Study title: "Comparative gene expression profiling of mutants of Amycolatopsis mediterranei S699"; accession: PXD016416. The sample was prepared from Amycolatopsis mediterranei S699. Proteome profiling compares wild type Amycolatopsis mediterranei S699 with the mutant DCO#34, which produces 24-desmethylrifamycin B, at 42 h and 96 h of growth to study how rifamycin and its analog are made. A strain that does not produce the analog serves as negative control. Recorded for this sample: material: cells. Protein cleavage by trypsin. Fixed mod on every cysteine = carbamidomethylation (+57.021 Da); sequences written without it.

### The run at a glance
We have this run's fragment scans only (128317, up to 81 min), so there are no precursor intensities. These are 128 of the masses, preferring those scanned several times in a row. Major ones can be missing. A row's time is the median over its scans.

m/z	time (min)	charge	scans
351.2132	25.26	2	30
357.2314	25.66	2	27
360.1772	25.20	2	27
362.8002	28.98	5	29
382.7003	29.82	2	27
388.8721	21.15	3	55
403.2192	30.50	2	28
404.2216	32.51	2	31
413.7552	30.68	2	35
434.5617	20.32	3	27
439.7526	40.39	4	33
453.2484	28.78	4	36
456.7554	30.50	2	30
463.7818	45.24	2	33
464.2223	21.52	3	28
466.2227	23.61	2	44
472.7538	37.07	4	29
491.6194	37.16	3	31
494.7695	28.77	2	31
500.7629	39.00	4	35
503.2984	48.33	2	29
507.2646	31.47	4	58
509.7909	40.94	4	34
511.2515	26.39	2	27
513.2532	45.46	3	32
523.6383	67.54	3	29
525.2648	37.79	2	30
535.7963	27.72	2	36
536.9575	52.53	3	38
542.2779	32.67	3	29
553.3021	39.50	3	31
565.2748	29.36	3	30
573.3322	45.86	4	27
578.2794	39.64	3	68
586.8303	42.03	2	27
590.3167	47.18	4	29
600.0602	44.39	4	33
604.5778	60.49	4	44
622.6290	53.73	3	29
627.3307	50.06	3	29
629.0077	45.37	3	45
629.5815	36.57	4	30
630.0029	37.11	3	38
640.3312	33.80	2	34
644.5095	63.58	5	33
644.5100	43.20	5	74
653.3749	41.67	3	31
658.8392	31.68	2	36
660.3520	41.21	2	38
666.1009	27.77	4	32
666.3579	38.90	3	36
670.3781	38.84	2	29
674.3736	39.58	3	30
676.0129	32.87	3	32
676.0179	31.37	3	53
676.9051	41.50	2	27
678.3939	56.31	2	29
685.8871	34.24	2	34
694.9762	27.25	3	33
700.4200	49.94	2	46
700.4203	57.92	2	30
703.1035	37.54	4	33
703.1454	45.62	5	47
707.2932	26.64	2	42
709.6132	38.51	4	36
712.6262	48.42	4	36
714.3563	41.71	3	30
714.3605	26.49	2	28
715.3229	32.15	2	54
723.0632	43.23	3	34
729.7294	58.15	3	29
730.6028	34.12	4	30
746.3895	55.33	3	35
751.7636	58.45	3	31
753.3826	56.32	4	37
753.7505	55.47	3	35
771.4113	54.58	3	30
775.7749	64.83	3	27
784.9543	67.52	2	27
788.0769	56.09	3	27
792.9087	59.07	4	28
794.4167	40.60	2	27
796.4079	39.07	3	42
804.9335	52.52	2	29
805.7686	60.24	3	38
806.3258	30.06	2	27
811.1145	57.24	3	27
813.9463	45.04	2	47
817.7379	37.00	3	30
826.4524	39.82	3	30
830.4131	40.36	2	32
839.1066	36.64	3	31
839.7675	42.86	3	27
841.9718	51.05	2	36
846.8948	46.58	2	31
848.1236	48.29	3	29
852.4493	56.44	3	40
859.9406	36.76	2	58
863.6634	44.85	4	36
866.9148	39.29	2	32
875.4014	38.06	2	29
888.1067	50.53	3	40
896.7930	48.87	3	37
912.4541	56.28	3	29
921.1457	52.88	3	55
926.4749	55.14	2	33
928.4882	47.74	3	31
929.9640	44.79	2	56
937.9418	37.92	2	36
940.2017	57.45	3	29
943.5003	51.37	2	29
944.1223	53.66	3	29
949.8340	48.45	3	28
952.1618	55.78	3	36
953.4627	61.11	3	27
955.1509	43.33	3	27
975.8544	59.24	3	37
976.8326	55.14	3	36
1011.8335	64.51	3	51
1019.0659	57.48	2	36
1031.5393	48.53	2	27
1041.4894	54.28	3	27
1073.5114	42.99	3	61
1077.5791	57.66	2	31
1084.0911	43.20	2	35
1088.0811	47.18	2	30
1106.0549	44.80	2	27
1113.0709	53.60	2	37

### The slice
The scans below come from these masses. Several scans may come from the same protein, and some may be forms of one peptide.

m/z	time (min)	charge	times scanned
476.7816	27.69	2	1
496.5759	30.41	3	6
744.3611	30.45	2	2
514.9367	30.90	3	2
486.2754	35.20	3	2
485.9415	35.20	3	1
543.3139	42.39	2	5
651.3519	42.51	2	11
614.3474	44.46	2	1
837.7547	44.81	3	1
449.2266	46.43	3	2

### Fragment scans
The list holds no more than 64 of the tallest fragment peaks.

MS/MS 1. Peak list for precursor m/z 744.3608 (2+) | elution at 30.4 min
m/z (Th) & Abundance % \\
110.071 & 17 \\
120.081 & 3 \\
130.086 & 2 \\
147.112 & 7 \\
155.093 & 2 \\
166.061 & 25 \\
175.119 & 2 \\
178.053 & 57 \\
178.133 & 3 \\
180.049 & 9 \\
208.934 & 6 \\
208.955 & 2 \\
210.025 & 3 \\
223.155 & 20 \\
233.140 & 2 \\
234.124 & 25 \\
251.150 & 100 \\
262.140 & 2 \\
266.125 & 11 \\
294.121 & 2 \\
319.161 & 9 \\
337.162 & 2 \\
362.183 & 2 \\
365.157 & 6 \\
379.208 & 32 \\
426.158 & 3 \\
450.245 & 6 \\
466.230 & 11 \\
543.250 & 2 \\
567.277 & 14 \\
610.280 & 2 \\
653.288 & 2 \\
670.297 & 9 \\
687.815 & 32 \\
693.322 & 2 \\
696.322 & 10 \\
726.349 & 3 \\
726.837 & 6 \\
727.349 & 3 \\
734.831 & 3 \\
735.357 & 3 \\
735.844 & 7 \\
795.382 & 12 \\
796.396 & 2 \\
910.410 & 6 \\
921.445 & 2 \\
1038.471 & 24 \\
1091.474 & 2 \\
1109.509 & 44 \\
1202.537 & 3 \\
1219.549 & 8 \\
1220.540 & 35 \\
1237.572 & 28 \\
Ranking: {"LHQAGADVETFGDK": "99%"}
Labelled peaks:
* 110.071 = imm(H)
* 120.081 = imm(F)
* 130.086 = y1-NH3
* 147.112 = y1
* 223.155 = a2
* 233.140 = b2-H2O
* 251.150 = b2
* 262.140 = y2
* 266.125 = internal HQ
* 319.161 = y3
* 337.162 = internal HQA
* 362.183 = b3-NH3
* 379.208 = b3
* 450.245 = b4
* 466.230 = y4
* 567.277 = y5
* 610.280 = y12-H2O^2
* 687.815 = y13^2
* 693.322 = b7
* 696.322 = y6
* 735.357 = precursor-H2O^2
* 735.844 = precursor-NH3^2
* 795.382 = y7
* 910.410 = y8
* 921.445 = b9
* 1038.471 = y10
* 1109.509 = y11
* 1219.549 = y12-H2O
* 1220.540 = y12-NH3
* 1237.572 = y12

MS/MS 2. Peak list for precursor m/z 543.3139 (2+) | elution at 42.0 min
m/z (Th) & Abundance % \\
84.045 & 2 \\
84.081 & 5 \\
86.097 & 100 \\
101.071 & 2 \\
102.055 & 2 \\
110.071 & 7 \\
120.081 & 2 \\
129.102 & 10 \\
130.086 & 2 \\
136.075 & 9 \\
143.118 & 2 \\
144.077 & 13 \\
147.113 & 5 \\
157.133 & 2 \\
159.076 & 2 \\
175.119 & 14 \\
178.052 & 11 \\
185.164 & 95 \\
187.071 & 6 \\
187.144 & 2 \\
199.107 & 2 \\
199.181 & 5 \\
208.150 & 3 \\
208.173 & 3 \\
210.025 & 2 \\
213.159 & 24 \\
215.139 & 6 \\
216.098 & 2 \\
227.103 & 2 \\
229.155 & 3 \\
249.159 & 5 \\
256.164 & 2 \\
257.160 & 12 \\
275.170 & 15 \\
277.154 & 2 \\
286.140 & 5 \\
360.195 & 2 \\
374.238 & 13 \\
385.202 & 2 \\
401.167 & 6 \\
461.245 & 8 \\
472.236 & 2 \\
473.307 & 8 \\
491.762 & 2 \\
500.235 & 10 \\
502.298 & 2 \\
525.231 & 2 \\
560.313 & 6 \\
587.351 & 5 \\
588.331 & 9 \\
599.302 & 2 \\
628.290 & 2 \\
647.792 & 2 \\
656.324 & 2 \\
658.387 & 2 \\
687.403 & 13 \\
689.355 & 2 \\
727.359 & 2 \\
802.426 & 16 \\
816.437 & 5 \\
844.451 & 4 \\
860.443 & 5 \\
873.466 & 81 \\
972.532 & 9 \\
Ranking: {"LVGEVDVVGAK": "99%"}
Labelled peaks:
* 84.045 = imm(E-H2O)
* 84.081 = imm(K-NH3)
* 86.097 = imm(L/I)
* 102.055 = imm(E)
* 129.102 = y1-H2O
* 130.086 = y1-NH3
* 147.113 = y1
* 159.076 = internal GE-CO
* 185.164 = a2
* 187.071 = internal GE
* 213.159 = b2
* 256.164 = internal VVG
* 257.160 = y3-H2O
* 275.170 = y3
* 286.140 = internal VGE
* 374.238 = y4
* 401.167 = internal GEVD
* 473.307 = y5
* 588.331 = y6
* 687.403 = y7
* 816.437 = y8
* 873.466 = y9
* 972.532 = y10

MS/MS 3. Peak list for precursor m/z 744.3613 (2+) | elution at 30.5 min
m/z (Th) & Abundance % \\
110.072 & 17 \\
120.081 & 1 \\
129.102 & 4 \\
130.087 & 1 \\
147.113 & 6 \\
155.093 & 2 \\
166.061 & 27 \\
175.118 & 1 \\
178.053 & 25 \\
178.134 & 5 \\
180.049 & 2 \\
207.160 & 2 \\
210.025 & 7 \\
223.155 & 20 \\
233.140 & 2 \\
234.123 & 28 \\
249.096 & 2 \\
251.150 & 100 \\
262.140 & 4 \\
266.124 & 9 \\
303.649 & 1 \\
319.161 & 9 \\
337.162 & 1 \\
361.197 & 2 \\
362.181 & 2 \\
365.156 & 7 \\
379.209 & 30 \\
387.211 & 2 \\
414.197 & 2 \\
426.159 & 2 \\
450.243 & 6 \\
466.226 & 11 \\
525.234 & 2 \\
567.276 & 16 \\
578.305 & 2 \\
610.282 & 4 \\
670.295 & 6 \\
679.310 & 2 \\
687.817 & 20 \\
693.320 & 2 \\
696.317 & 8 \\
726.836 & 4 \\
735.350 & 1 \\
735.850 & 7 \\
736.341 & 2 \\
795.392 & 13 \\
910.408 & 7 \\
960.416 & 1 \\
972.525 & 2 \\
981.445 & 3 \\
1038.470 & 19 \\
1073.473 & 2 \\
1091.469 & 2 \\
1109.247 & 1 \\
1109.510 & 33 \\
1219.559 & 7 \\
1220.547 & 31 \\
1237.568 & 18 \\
The same precursor as scan 1 and at about the same time. Shared peaks include that scan's y5, y6, y7, y8, y10, y11, y12 and y13^2.
Ranking: {"LHQAGADVETFGDK": "99%"}
Labelled peaks:
* 110.072 = imm(H)
* 120.081 = imm(F)
* 129.102 = y1-H2O
* 130.087 = y1-NH3
* 147.113 = y1
* 223.155 = a2
* 233.140 = b2-H2O
* 251.150 = b2
* 262.140 = y2
* 266.124 = internal HQ
* 319.161 = y3
* 337.162 = internal HQA
* 361.197 = b3-H2O
* 362.181 = b3-NH3
* 379.209 = b3
* 450.243 = b4
* 466.226 = y4
* 567.276 = y5
* 578.305 = b6
* 610.282 = y12-H2O^2
* 679.310 = y13-NH3^2
* 687.817 = y13^2
* 696.317 = y6
* 735.350 = precursor-H2O^2
* 735.850 = precursor-NH3^2
* 795.392 = y7
* 910.408 = y8
* 981.445 = y9
* 1038.470 = y10
* 1109.510 = y11
* 1219.559 = y12-H2O
* 1220.547 = y12-NH3
* 1237.568 = y12

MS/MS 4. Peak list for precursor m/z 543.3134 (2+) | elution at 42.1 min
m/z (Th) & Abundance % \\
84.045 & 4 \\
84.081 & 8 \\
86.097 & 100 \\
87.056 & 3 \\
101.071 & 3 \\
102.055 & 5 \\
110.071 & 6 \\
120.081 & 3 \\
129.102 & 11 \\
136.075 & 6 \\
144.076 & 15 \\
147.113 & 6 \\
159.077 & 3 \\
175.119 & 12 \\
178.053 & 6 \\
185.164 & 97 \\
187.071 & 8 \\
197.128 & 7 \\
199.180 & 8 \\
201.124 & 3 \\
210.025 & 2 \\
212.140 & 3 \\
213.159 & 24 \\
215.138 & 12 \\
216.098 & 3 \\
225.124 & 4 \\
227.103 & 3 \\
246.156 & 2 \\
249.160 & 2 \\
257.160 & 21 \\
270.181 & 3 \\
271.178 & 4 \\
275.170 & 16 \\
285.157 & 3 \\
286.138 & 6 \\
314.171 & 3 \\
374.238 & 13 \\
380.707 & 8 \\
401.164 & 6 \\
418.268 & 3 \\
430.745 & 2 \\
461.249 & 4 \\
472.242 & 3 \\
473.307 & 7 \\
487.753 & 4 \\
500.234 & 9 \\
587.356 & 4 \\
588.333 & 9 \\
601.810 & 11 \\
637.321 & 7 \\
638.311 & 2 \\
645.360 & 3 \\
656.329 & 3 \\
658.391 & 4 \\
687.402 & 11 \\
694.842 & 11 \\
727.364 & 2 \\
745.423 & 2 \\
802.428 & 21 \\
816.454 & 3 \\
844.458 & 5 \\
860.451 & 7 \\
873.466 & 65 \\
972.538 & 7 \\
The same precursor as scan 2 and at about the same time. Recurring here: that scan's y1, y3, y4, y5, y6, y7, y9 and y10.
Ranking: {"LVGEVDVVGAK": "99%"}
Labelled peaks:
* 84.045 = imm(E-H2O)
* 84.081 = imm(K-NH3)
* 86.097 = imm(L/I)
* 102.055 = imm(E)
* 129.102 = y1-H2O
* 147.113 = y1
* 159.077 = internal GE-CO
* 185.164 = a2
* 187.071 = internal GE
* 201.124 = y2-NH3
* 213.159 = b2
* 257.160 = y3-H2O
* 270.181 = b3
* 275.170 = y3
* 286.138 = internal VGE
* 314.171 = internal VDV
* 374.238 = y4
* 401.164 = internal GEVD
* 473.307 = y5
* 588.333 = y6
* 687.402 = y7
* 873.466 = y9
* 972.538 = y10

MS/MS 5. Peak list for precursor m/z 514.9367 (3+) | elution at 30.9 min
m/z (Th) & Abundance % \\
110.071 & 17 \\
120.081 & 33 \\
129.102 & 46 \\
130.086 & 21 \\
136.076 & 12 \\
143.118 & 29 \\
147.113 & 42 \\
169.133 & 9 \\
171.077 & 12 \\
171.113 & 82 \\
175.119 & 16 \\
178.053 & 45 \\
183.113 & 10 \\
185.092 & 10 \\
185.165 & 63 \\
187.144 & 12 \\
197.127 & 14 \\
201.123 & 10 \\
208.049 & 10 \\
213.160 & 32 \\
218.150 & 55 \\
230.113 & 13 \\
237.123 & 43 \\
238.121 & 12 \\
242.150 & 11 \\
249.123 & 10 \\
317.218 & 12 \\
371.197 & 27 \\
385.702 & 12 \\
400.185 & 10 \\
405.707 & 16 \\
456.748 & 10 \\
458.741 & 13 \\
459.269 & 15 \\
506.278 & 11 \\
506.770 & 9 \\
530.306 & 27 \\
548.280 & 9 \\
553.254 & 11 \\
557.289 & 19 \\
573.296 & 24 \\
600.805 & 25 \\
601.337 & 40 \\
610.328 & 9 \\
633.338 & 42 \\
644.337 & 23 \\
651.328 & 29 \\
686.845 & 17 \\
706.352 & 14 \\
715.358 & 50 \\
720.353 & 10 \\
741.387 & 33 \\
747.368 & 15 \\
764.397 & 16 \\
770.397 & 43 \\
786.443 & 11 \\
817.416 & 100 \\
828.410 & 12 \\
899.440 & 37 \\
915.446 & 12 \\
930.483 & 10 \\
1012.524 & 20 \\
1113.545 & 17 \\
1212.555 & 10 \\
Ranking: {"LGATSTIEHGCVVAK": "99%"}
Labelled peaks:
* 110.071 = imm(H)
* 129.102 = y1-H2O
* 130.086 = y1-NH3
* 143.118 = a2
* 147.113 = y1
* 171.113 = b2
* 201.123 = y2-NH3
* 218.150 = y2
* 230.113 = internal GAT
* 242.150 = b3
* 317.218 = y3
* 385.702 = y7^2
* 506.770 = y9^2
* 548.280 = y10-H2O^2
* 557.289 = y10^2
* 600.805 = y11^2
* 633.338 = y6
* 651.328 = y12^2
* 686.845 = y13^2
* 706.352 = y14-H2O^2
* 715.358 = y14^2
* 770.397 = y7
* 899.440 = y8
* 1012.524 = y9
Probable second peptide in the scan: VLTDAAINGR, 2+, precursor 515.29. Ions: y1 175.119, b2 213.160, y4 459.269, y5 530.306, y6 601.337, y8 817.416

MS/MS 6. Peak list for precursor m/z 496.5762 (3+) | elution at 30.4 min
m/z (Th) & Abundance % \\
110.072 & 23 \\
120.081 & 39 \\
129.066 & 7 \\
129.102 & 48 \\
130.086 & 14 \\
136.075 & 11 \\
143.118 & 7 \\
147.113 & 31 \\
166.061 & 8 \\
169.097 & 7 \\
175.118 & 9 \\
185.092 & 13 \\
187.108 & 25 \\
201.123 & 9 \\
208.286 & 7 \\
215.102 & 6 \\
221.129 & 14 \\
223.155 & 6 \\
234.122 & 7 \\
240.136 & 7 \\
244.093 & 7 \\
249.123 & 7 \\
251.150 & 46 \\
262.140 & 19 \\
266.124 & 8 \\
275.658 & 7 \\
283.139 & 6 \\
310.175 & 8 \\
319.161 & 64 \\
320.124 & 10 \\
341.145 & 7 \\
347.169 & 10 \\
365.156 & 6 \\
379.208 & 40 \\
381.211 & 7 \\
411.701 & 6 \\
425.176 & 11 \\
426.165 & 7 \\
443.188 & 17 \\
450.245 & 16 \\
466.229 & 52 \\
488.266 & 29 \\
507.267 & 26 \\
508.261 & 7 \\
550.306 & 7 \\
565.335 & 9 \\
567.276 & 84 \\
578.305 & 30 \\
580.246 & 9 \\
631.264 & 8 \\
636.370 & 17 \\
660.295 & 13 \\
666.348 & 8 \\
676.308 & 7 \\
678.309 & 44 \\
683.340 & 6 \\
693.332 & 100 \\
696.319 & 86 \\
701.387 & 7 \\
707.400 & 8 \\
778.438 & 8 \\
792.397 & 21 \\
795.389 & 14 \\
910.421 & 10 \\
The same neutral mass as scan 1, at another charge and at about the same time. Shared peaks include scan 1's y1, y2, y3, y4, y5, y6, y7 and y8.
Ranking: {"LHQAGADVETFGDK": "99%"}
Labelled peaks:
* 110.072 = imm(H)
* 120.081 = imm(F)
* 129.066 = internal AG
* 129.102 = y1-H2O
* 130.086 = y1-NH3
* 147.113 = y1
* 187.108 = internal DV-CO
* 215.102 = internal DV
* 221.129 = internal TF-CO
* 223.155 = a2
* 244.093 = internal GAD
* 249.123 = internal TF
* 251.150 = b2
* 262.140 = y2
* 266.124 = internal HQ
* 319.161 = y3
* 320.124 = internal FGD
* 347.169 = b7^2
* 379.208 = b3
* 450.245 = b4
* 466.229 = y4
* 507.267 = b5
* 550.306 = a6
* 567.276 = y5
* 578.305 = b6
* 676.308 = b7-NH3
* 678.309 = y6-H2O
* 693.332 = b7
* 696.319 = y6
* 792.397 = b8
* 795.389 = y7
* 910.421 = y8

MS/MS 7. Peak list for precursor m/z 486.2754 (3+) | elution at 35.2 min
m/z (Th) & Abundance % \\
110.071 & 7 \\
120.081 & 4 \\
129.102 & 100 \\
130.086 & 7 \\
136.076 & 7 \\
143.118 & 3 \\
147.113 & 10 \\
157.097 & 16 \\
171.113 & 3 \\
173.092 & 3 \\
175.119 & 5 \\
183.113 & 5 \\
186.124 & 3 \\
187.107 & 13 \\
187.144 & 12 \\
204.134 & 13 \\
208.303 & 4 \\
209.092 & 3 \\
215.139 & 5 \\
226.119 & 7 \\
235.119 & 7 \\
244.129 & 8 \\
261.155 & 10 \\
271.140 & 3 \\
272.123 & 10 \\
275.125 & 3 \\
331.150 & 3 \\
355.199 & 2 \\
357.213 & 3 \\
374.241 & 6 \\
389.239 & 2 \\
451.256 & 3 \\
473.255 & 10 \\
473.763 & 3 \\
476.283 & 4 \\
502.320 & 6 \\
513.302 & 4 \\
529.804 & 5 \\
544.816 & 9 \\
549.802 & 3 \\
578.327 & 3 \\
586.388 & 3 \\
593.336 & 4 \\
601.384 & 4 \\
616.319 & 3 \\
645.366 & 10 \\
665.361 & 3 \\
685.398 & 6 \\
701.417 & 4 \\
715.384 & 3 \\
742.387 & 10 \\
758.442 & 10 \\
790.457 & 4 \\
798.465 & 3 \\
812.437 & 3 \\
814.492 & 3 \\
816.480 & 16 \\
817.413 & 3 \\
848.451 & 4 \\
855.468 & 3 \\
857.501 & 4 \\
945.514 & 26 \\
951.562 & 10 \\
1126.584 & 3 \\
Ranking: {"GVNPHHLDLVLNK at M+1": "99%"}
Labelled peaks:
* 110.071 = imm(H)
* 129.102 = a2
* 130.086 = y1-NH3
* 147.113 = y1
* 157.097 = b2
* 235.119 = internal PH
* 244.129 = y2-NH3
* 261.155 = y2
* 271.140 = b3
* 275.125 = internal HH
* 357.213 = y3-NH3
* 374.241 = y3
* 476.283 = y8^2
* 544.816 = y9^2
* 586.388 = y5
* 593.336 = y10^2
* 701.417 = y6
* 814.492 = y7
* 951.562 = y8

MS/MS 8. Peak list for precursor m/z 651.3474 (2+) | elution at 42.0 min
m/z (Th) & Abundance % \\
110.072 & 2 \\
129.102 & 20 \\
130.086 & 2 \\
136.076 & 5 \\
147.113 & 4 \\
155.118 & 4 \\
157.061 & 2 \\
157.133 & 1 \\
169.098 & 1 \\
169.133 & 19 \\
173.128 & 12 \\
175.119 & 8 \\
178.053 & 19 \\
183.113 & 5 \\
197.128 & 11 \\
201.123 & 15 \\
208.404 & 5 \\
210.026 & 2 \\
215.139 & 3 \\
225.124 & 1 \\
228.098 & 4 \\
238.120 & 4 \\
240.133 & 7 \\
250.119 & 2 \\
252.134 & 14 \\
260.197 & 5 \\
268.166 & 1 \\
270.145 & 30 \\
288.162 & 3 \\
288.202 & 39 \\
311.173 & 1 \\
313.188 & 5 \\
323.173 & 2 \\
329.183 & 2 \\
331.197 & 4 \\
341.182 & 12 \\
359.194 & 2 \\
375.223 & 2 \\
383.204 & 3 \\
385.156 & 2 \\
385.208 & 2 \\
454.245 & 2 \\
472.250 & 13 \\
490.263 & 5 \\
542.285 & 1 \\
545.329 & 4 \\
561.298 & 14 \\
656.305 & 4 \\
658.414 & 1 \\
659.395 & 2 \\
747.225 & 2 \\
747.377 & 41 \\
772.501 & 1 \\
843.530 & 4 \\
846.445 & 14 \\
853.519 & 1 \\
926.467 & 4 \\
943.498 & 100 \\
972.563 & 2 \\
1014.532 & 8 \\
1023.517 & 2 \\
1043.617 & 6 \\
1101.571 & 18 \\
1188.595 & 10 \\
Ranking: {"LSSAPVWASDIR": "99%"}
Labelled peaks:
* 169.098 = internal AP
* 169.133 = internal PV-CO
* 173.128 = a2
* 175.119 = y1
* 183.113 = b2-H2O
* 197.128 = internal PV
* 201.123 = b2
* 268.166 = internal APV
* 270.145 = b3-H2O
* 288.202 = y2
* 331.197 = a4
* 341.182 = b4-H2O
* 359.194 = b4
* 383.204 = internal PVW
* 454.245 = internal APVW
* 472.250 = y8^2
* 490.263 = y4
* 542.285 = y10-H2O^2
* 561.298 = y5
* 656.305 = internal PVWASD
* 747.377 = y6
* 846.445 = y7
* 926.467 = y8-NH3
* 943.498 = y8
* 1014.532 = y9
* 1101.571 = y10
* 1188.595 = y11
Probable second peptide in the scan: EKAEAILGLDIK, 2+, precursor 650.38. Ions: y1 147.113, y2 260.197, b3 329.183, y3 375.223, y5 545.329, y6 658.414

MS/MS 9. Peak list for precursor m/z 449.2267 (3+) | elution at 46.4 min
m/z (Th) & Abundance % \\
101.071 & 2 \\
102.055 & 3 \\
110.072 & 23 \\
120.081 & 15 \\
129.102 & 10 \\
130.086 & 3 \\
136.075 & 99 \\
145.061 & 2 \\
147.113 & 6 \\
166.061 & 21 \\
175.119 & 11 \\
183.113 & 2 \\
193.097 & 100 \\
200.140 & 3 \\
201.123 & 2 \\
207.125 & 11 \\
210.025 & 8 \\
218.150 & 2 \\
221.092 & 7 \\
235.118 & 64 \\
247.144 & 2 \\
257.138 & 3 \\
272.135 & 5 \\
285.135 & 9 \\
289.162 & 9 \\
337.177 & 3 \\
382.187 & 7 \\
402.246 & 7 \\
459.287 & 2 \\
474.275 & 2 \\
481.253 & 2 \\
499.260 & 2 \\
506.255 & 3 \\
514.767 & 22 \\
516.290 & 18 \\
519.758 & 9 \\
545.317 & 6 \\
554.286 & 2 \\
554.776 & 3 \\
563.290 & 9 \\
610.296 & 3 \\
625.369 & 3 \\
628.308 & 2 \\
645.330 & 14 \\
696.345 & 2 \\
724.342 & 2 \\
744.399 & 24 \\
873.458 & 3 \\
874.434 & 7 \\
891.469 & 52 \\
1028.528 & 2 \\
Ranking: {"GYPHFVENLNR": "99%"}
Labelled peaks:
* 102.055 = imm(E)
* 110.072 = imm(H)
* 120.081 = imm(F)
* 136.075 = imm(Y)
* 175.119 = y1
* 193.097 = a2
* 207.125 = internal PH-CO
* 221.092 = b2
* 235.118 = internal PH
* 247.144 = internal FV
* 257.138 = internal HF-CO
* 272.135 = y2-NH3
* 285.135 = internal HF
* 289.162 = y2
* 382.187 = internal PHF
* 402.246 = y3
* 481.253 = internal PHFV
* 499.260 = y4-NH3
* 506.255 = y8-NH3^2
* 514.767 = y8^2
* 516.290 = y4
* 554.286 = y9-H2O^2
* 554.776 = y9-NH3^2
* 563.290 = y9^2
* 610.296 = internal PHFVE
* 628.308 = y5-NH3
* 645.330 = y5
* 724.342 = internal PHFVEN
* 744.399 = y6
* 873.458 = y7-H2O
* 874.434 = y7-NH3
* 891.469 = y7
* 1028.528 = y8

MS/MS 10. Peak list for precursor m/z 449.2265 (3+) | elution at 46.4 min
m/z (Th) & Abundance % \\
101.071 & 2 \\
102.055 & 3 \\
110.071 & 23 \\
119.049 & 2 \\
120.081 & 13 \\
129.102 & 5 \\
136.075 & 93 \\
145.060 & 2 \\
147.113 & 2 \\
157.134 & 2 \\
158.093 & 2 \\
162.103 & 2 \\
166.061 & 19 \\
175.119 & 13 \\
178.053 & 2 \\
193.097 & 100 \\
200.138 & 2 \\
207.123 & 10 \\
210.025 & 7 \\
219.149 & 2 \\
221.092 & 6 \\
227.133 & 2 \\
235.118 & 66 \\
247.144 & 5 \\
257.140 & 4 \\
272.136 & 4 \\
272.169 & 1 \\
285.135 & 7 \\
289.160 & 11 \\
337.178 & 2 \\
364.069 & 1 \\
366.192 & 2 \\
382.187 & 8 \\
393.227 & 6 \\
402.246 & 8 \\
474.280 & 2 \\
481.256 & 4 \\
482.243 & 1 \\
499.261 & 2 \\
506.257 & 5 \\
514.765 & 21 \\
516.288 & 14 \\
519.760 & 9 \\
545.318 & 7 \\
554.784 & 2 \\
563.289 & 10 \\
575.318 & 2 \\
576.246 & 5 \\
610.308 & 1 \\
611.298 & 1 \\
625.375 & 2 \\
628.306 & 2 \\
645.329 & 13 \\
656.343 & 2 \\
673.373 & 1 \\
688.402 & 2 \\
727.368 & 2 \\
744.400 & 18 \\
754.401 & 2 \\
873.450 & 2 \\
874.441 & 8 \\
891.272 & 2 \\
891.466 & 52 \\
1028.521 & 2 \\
Same precursor as scan 9 and at about the same time. Shared peaks include that scan's y3, y4, y5, y6, y7, y8, y8^2 and y9^2.
Ranking: {"GYPHFVENLNR": "99%"}
Labelled peaks:
* 102.055 = imm(E)
* 110.071 = imm(H)
* 120.081 = imm(F)
* 136.075 = imm(Y)
* 158.093 = y1-NH3
* 175.119 = y1
* 193.097 = a2
* 207.123 = internal PH-CO
* 219.149 = internal FV-CO
* 221.092 = b2
* 235.118 = internal PH
* 247.144 = internal FV
* 257.140 = internal HF-CO
* 272.136 = y2-NH3
* 285.135 = internal HF
* 289.160 = y2
* 382.187 = internal PHF
* 402.246 = y3
* 481.256 = internal PHFV
* 499.261 = y4-NH3
* 506.257 = y8-NH3^2
* 514.765 = y8^2
* 516.288 = y4
* 554.784 = y9-NH3^2
* 563.289 = y9^2
* 628.306 = y5-NH3
* 645.329 = y5
* 727.368 = y6-NH3
* 744.400 = y6
* 873.450 = y7-H2O
* 874.441 = y7-NH3
* 891.466 = y7
* 1028.521 = y8

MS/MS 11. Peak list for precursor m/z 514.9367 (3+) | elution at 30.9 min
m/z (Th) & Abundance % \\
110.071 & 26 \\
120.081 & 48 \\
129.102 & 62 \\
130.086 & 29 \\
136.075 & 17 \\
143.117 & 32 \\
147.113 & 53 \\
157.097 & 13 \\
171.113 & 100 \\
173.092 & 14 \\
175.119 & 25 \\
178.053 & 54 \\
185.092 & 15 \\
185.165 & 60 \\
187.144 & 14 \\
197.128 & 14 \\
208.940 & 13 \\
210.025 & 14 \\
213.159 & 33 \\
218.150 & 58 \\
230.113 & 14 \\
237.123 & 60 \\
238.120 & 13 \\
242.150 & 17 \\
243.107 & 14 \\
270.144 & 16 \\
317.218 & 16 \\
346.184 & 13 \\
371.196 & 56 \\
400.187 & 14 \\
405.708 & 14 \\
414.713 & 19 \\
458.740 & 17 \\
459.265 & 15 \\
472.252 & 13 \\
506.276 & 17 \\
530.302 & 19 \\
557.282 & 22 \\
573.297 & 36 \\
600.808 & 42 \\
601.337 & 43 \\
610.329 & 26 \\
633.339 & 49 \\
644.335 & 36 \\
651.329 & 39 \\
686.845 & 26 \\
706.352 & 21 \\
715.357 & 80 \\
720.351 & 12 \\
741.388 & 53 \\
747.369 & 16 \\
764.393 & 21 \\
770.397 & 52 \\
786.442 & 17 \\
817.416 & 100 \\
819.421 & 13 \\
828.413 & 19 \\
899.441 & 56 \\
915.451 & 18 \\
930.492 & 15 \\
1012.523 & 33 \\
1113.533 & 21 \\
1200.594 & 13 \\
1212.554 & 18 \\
Same precursor as scan 5 and at about the same time. Recurring here: that scan's y6, y7, y8, y9, y11^2, y12^2, y13^2 and y14^2.
Ranking: {"LGATSTIEHGCVVAK": "99%"}
Labelled peaks:
* 110.071 = imm(H)
* 129.102 = y1-H2O
* 130.086 = y1-NH3
* 143.117 = a2
* 147.113 = y1
* 171.113 = b2
* 218.150 = y2
* 230.113 = internal GAT
* 242.150 = b3
* 317.218 = y3
* 600.808 = y11^2
* 633.339 = y6
* 651.329 = y12^2
* 686.845 = y13^2
* 706.352 = y14-H2O^2
* 715.357 = y14^2
* 770.397 = y7
* 899.441 = y8
* 1012.523 = y9
* 1200.594 = y11
Probable second peptide in the scan: VLTDAAINGR, 2+, precursor 515.29. Ions: y1 175.119, b2 213.159, y3 346.184, y4 459.265, y5 530.302, y6 601.337, y8 817.416

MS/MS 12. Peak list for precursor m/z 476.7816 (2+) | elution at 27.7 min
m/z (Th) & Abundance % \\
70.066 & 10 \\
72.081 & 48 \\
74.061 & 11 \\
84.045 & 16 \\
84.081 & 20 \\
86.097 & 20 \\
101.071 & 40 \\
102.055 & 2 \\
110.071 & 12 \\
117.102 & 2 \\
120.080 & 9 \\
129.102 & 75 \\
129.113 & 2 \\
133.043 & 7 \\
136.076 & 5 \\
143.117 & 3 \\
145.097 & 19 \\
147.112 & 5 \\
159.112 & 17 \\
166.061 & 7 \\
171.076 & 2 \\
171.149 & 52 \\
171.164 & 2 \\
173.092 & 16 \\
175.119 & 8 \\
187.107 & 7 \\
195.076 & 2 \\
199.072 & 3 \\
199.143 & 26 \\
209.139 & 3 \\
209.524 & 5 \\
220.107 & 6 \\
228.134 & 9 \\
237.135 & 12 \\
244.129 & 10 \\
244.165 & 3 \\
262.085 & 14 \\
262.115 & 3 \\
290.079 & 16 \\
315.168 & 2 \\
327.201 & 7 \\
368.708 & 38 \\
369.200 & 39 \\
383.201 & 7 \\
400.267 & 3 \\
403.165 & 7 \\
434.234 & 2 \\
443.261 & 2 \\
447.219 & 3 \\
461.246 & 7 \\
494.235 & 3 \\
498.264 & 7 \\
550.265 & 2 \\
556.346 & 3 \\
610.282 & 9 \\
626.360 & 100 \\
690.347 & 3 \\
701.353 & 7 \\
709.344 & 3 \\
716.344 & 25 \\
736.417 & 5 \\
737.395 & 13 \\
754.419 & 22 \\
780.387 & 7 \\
Ranking: {"VVQPERPK": "98%"}
Labelled peaks:
* 70.066 = imm(P)
* 72.081 = imm(V)
* 84.045 = imm(E-H2O)
* 84.081 = imm(K-NH3)
* 101.071 = imm(Q)
* 102.055 = imm(E)
* 129.102 = y1-H2O
* 129.113 = imm(R)
* 147.112 = y1
* 171.149 = a2
* 199.143 = b2
* 228.134 = internal VQ
* 244.165 = y2
* 327.201 = b3
* 368.708 = y6-H2O^2
* 369.200 = y6-NH3^2
* 383.201 = internal PER
* 400.267 = y3
* 626.360 = y5
* 737.395 = y6-NH3
* 754.419 = y6

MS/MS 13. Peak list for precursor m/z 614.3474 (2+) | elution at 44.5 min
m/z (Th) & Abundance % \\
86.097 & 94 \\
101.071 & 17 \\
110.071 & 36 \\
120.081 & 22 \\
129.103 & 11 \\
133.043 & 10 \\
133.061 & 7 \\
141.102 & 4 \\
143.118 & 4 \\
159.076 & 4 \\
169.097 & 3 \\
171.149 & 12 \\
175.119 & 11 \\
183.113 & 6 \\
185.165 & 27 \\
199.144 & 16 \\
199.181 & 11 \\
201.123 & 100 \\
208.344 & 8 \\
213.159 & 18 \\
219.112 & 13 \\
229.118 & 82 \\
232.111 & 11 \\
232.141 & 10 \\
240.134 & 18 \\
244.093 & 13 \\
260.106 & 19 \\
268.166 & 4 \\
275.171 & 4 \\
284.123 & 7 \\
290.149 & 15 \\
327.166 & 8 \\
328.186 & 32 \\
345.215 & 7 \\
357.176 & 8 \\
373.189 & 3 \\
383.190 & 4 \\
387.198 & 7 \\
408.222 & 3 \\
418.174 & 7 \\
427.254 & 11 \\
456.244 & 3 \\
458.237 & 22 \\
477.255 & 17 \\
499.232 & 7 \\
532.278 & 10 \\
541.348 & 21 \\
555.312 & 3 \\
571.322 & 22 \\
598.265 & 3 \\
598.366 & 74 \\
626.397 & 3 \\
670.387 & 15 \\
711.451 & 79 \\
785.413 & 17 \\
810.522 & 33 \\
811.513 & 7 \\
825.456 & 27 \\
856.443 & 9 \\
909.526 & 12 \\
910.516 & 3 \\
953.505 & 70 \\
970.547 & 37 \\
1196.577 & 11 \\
Ranking: {"ASVCVLGPLVGR": "99%"}
Labelled peaks:
* 86.097 = imm(L/I)
* 133.043 = imm(C(cam))
* 159.076 = b2
* 175.119 = y1
* 232.141 = y2
* 240.134 = b3-H2O
* 268.166 = internal LGP
* 373.189 = internal CVL
* 418.174 = b4
* 499.232 = b5-H2O
* 541.348 = y5
* 598.366 = y6
* 711.451 = y7
* 810.522 = y8
* 970.547 = y9

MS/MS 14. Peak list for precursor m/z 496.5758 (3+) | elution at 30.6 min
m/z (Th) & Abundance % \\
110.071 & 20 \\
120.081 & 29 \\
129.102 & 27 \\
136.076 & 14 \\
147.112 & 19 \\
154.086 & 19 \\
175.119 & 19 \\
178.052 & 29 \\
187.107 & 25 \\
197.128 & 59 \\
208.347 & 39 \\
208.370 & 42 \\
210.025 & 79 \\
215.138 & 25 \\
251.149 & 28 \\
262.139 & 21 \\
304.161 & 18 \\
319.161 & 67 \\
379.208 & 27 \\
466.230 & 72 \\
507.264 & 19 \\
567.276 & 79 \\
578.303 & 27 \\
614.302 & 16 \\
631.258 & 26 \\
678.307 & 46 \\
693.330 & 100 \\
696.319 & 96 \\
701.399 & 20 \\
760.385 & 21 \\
Same precursor as scan 6 and at about the same time. Shared peaks include scan 6's b6, b7, y1, y2, y3, y4, y5 and y6.
Ranking: {"LHQAGADVETFGDK": "99%"}
Labelled peaks:
* 110.071 = imm(H)
* 120.081 = imm(F)
* 129.102 = y1-H2O
* 147.112 = y1
* 251.149 = b2
* 262.139 = y2
* 319.161 = y3
* 379.208 = b3
* 466.230 = y4
* 507.264 = b5
* 567.276 = y5
* 578.303 = b6
* 678.307 = y6-H2O
* 693.330 = b7
* 696.319 = y6

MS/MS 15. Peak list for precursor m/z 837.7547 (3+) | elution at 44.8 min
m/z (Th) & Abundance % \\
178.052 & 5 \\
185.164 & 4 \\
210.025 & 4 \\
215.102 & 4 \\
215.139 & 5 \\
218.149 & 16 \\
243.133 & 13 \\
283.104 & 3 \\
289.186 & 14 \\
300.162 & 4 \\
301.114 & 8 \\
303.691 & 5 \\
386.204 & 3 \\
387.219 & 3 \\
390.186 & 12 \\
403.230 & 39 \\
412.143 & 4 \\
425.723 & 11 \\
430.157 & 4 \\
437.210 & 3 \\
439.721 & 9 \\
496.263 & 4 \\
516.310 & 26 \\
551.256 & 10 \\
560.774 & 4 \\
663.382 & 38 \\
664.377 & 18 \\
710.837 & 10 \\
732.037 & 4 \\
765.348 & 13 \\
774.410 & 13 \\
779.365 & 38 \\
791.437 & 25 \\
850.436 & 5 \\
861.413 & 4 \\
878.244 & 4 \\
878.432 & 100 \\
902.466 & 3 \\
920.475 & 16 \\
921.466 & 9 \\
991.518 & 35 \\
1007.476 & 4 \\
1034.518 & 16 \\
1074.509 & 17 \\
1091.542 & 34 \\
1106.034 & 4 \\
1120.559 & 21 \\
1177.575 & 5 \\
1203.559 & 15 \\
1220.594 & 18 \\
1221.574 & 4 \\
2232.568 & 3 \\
Ranking: no reliable match

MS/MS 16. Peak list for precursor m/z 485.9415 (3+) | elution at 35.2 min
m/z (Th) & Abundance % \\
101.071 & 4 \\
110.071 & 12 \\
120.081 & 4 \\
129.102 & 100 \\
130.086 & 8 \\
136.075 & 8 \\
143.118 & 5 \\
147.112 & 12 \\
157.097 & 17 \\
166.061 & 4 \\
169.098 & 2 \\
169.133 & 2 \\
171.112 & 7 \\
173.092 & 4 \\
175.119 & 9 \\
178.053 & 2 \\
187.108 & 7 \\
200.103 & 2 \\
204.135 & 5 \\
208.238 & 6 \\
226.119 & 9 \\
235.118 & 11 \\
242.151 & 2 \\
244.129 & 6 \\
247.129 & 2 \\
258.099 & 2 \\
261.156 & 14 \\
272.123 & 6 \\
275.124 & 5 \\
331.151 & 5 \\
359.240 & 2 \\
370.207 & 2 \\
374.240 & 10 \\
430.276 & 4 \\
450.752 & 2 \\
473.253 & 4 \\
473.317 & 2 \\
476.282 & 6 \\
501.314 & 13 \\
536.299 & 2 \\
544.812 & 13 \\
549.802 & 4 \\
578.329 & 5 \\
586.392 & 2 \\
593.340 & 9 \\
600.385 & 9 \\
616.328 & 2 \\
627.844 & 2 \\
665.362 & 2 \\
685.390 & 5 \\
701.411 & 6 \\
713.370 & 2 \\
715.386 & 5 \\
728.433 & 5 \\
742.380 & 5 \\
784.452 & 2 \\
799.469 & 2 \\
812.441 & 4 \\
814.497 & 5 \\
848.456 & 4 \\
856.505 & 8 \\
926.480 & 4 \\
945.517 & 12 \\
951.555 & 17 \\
Ranking: {"GVNPHHLDLVLNK": "99%"}
Labelled peaks:
* 110.071 = imm(H)
* 129.102 = a2
* 130.086 = y1-NH3
* 147.112 = y1
* 157.097 = b2
* 235.118 = internal PH
* 244.129 = y2-NH3
* 247.129 = internal HH-CO
* 261.156 = y2
* 275.124 = internal HH
* 374.240 = y3
* 476.282 = y8^2
* 536.299 = y9-NH3^2
* 544.812 = y9^2
* 586.392 = y5
* 593.340 = y10^2
* 701.411 = y6
* 713.370 = internal PHHLDL
* 814.497 = y7
* 951.555 = y8

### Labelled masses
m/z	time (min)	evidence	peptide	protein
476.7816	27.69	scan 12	VVQPERPK	murA
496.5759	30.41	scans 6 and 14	LHQAGADVETFGDK	murA
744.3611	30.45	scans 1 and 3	LHQAGADVETFGDK	murA
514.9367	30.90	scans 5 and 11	LGATSTIEHGCVVAK	murA
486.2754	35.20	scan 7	GVNPHHLDLVLNK at M+1	murA
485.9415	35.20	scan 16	GVNPHHLDLVLNK	murA
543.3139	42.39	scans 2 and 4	LVGEVDVVGAK	murA
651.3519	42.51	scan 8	LSSAPVWASDIR	murA
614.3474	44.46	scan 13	ASVCVLGPLVGR	murA
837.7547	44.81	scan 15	no label	-
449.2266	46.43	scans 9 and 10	GYPHFVENLNR	murA

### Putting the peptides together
- Scans 1, 2, 3, 4, 5, 6, 7, 8, 9, 10, 11, 12, 13, 14 and 16: 8 peptides of UDP-N-acetylglucosamine 1-carboxyvinyltransferase (murA, A0A9R0P594). These scans cover residues 13-23, 94-105, 134-148, 254-280, 284-291, 361-372 and 399-409 of its 424 residues.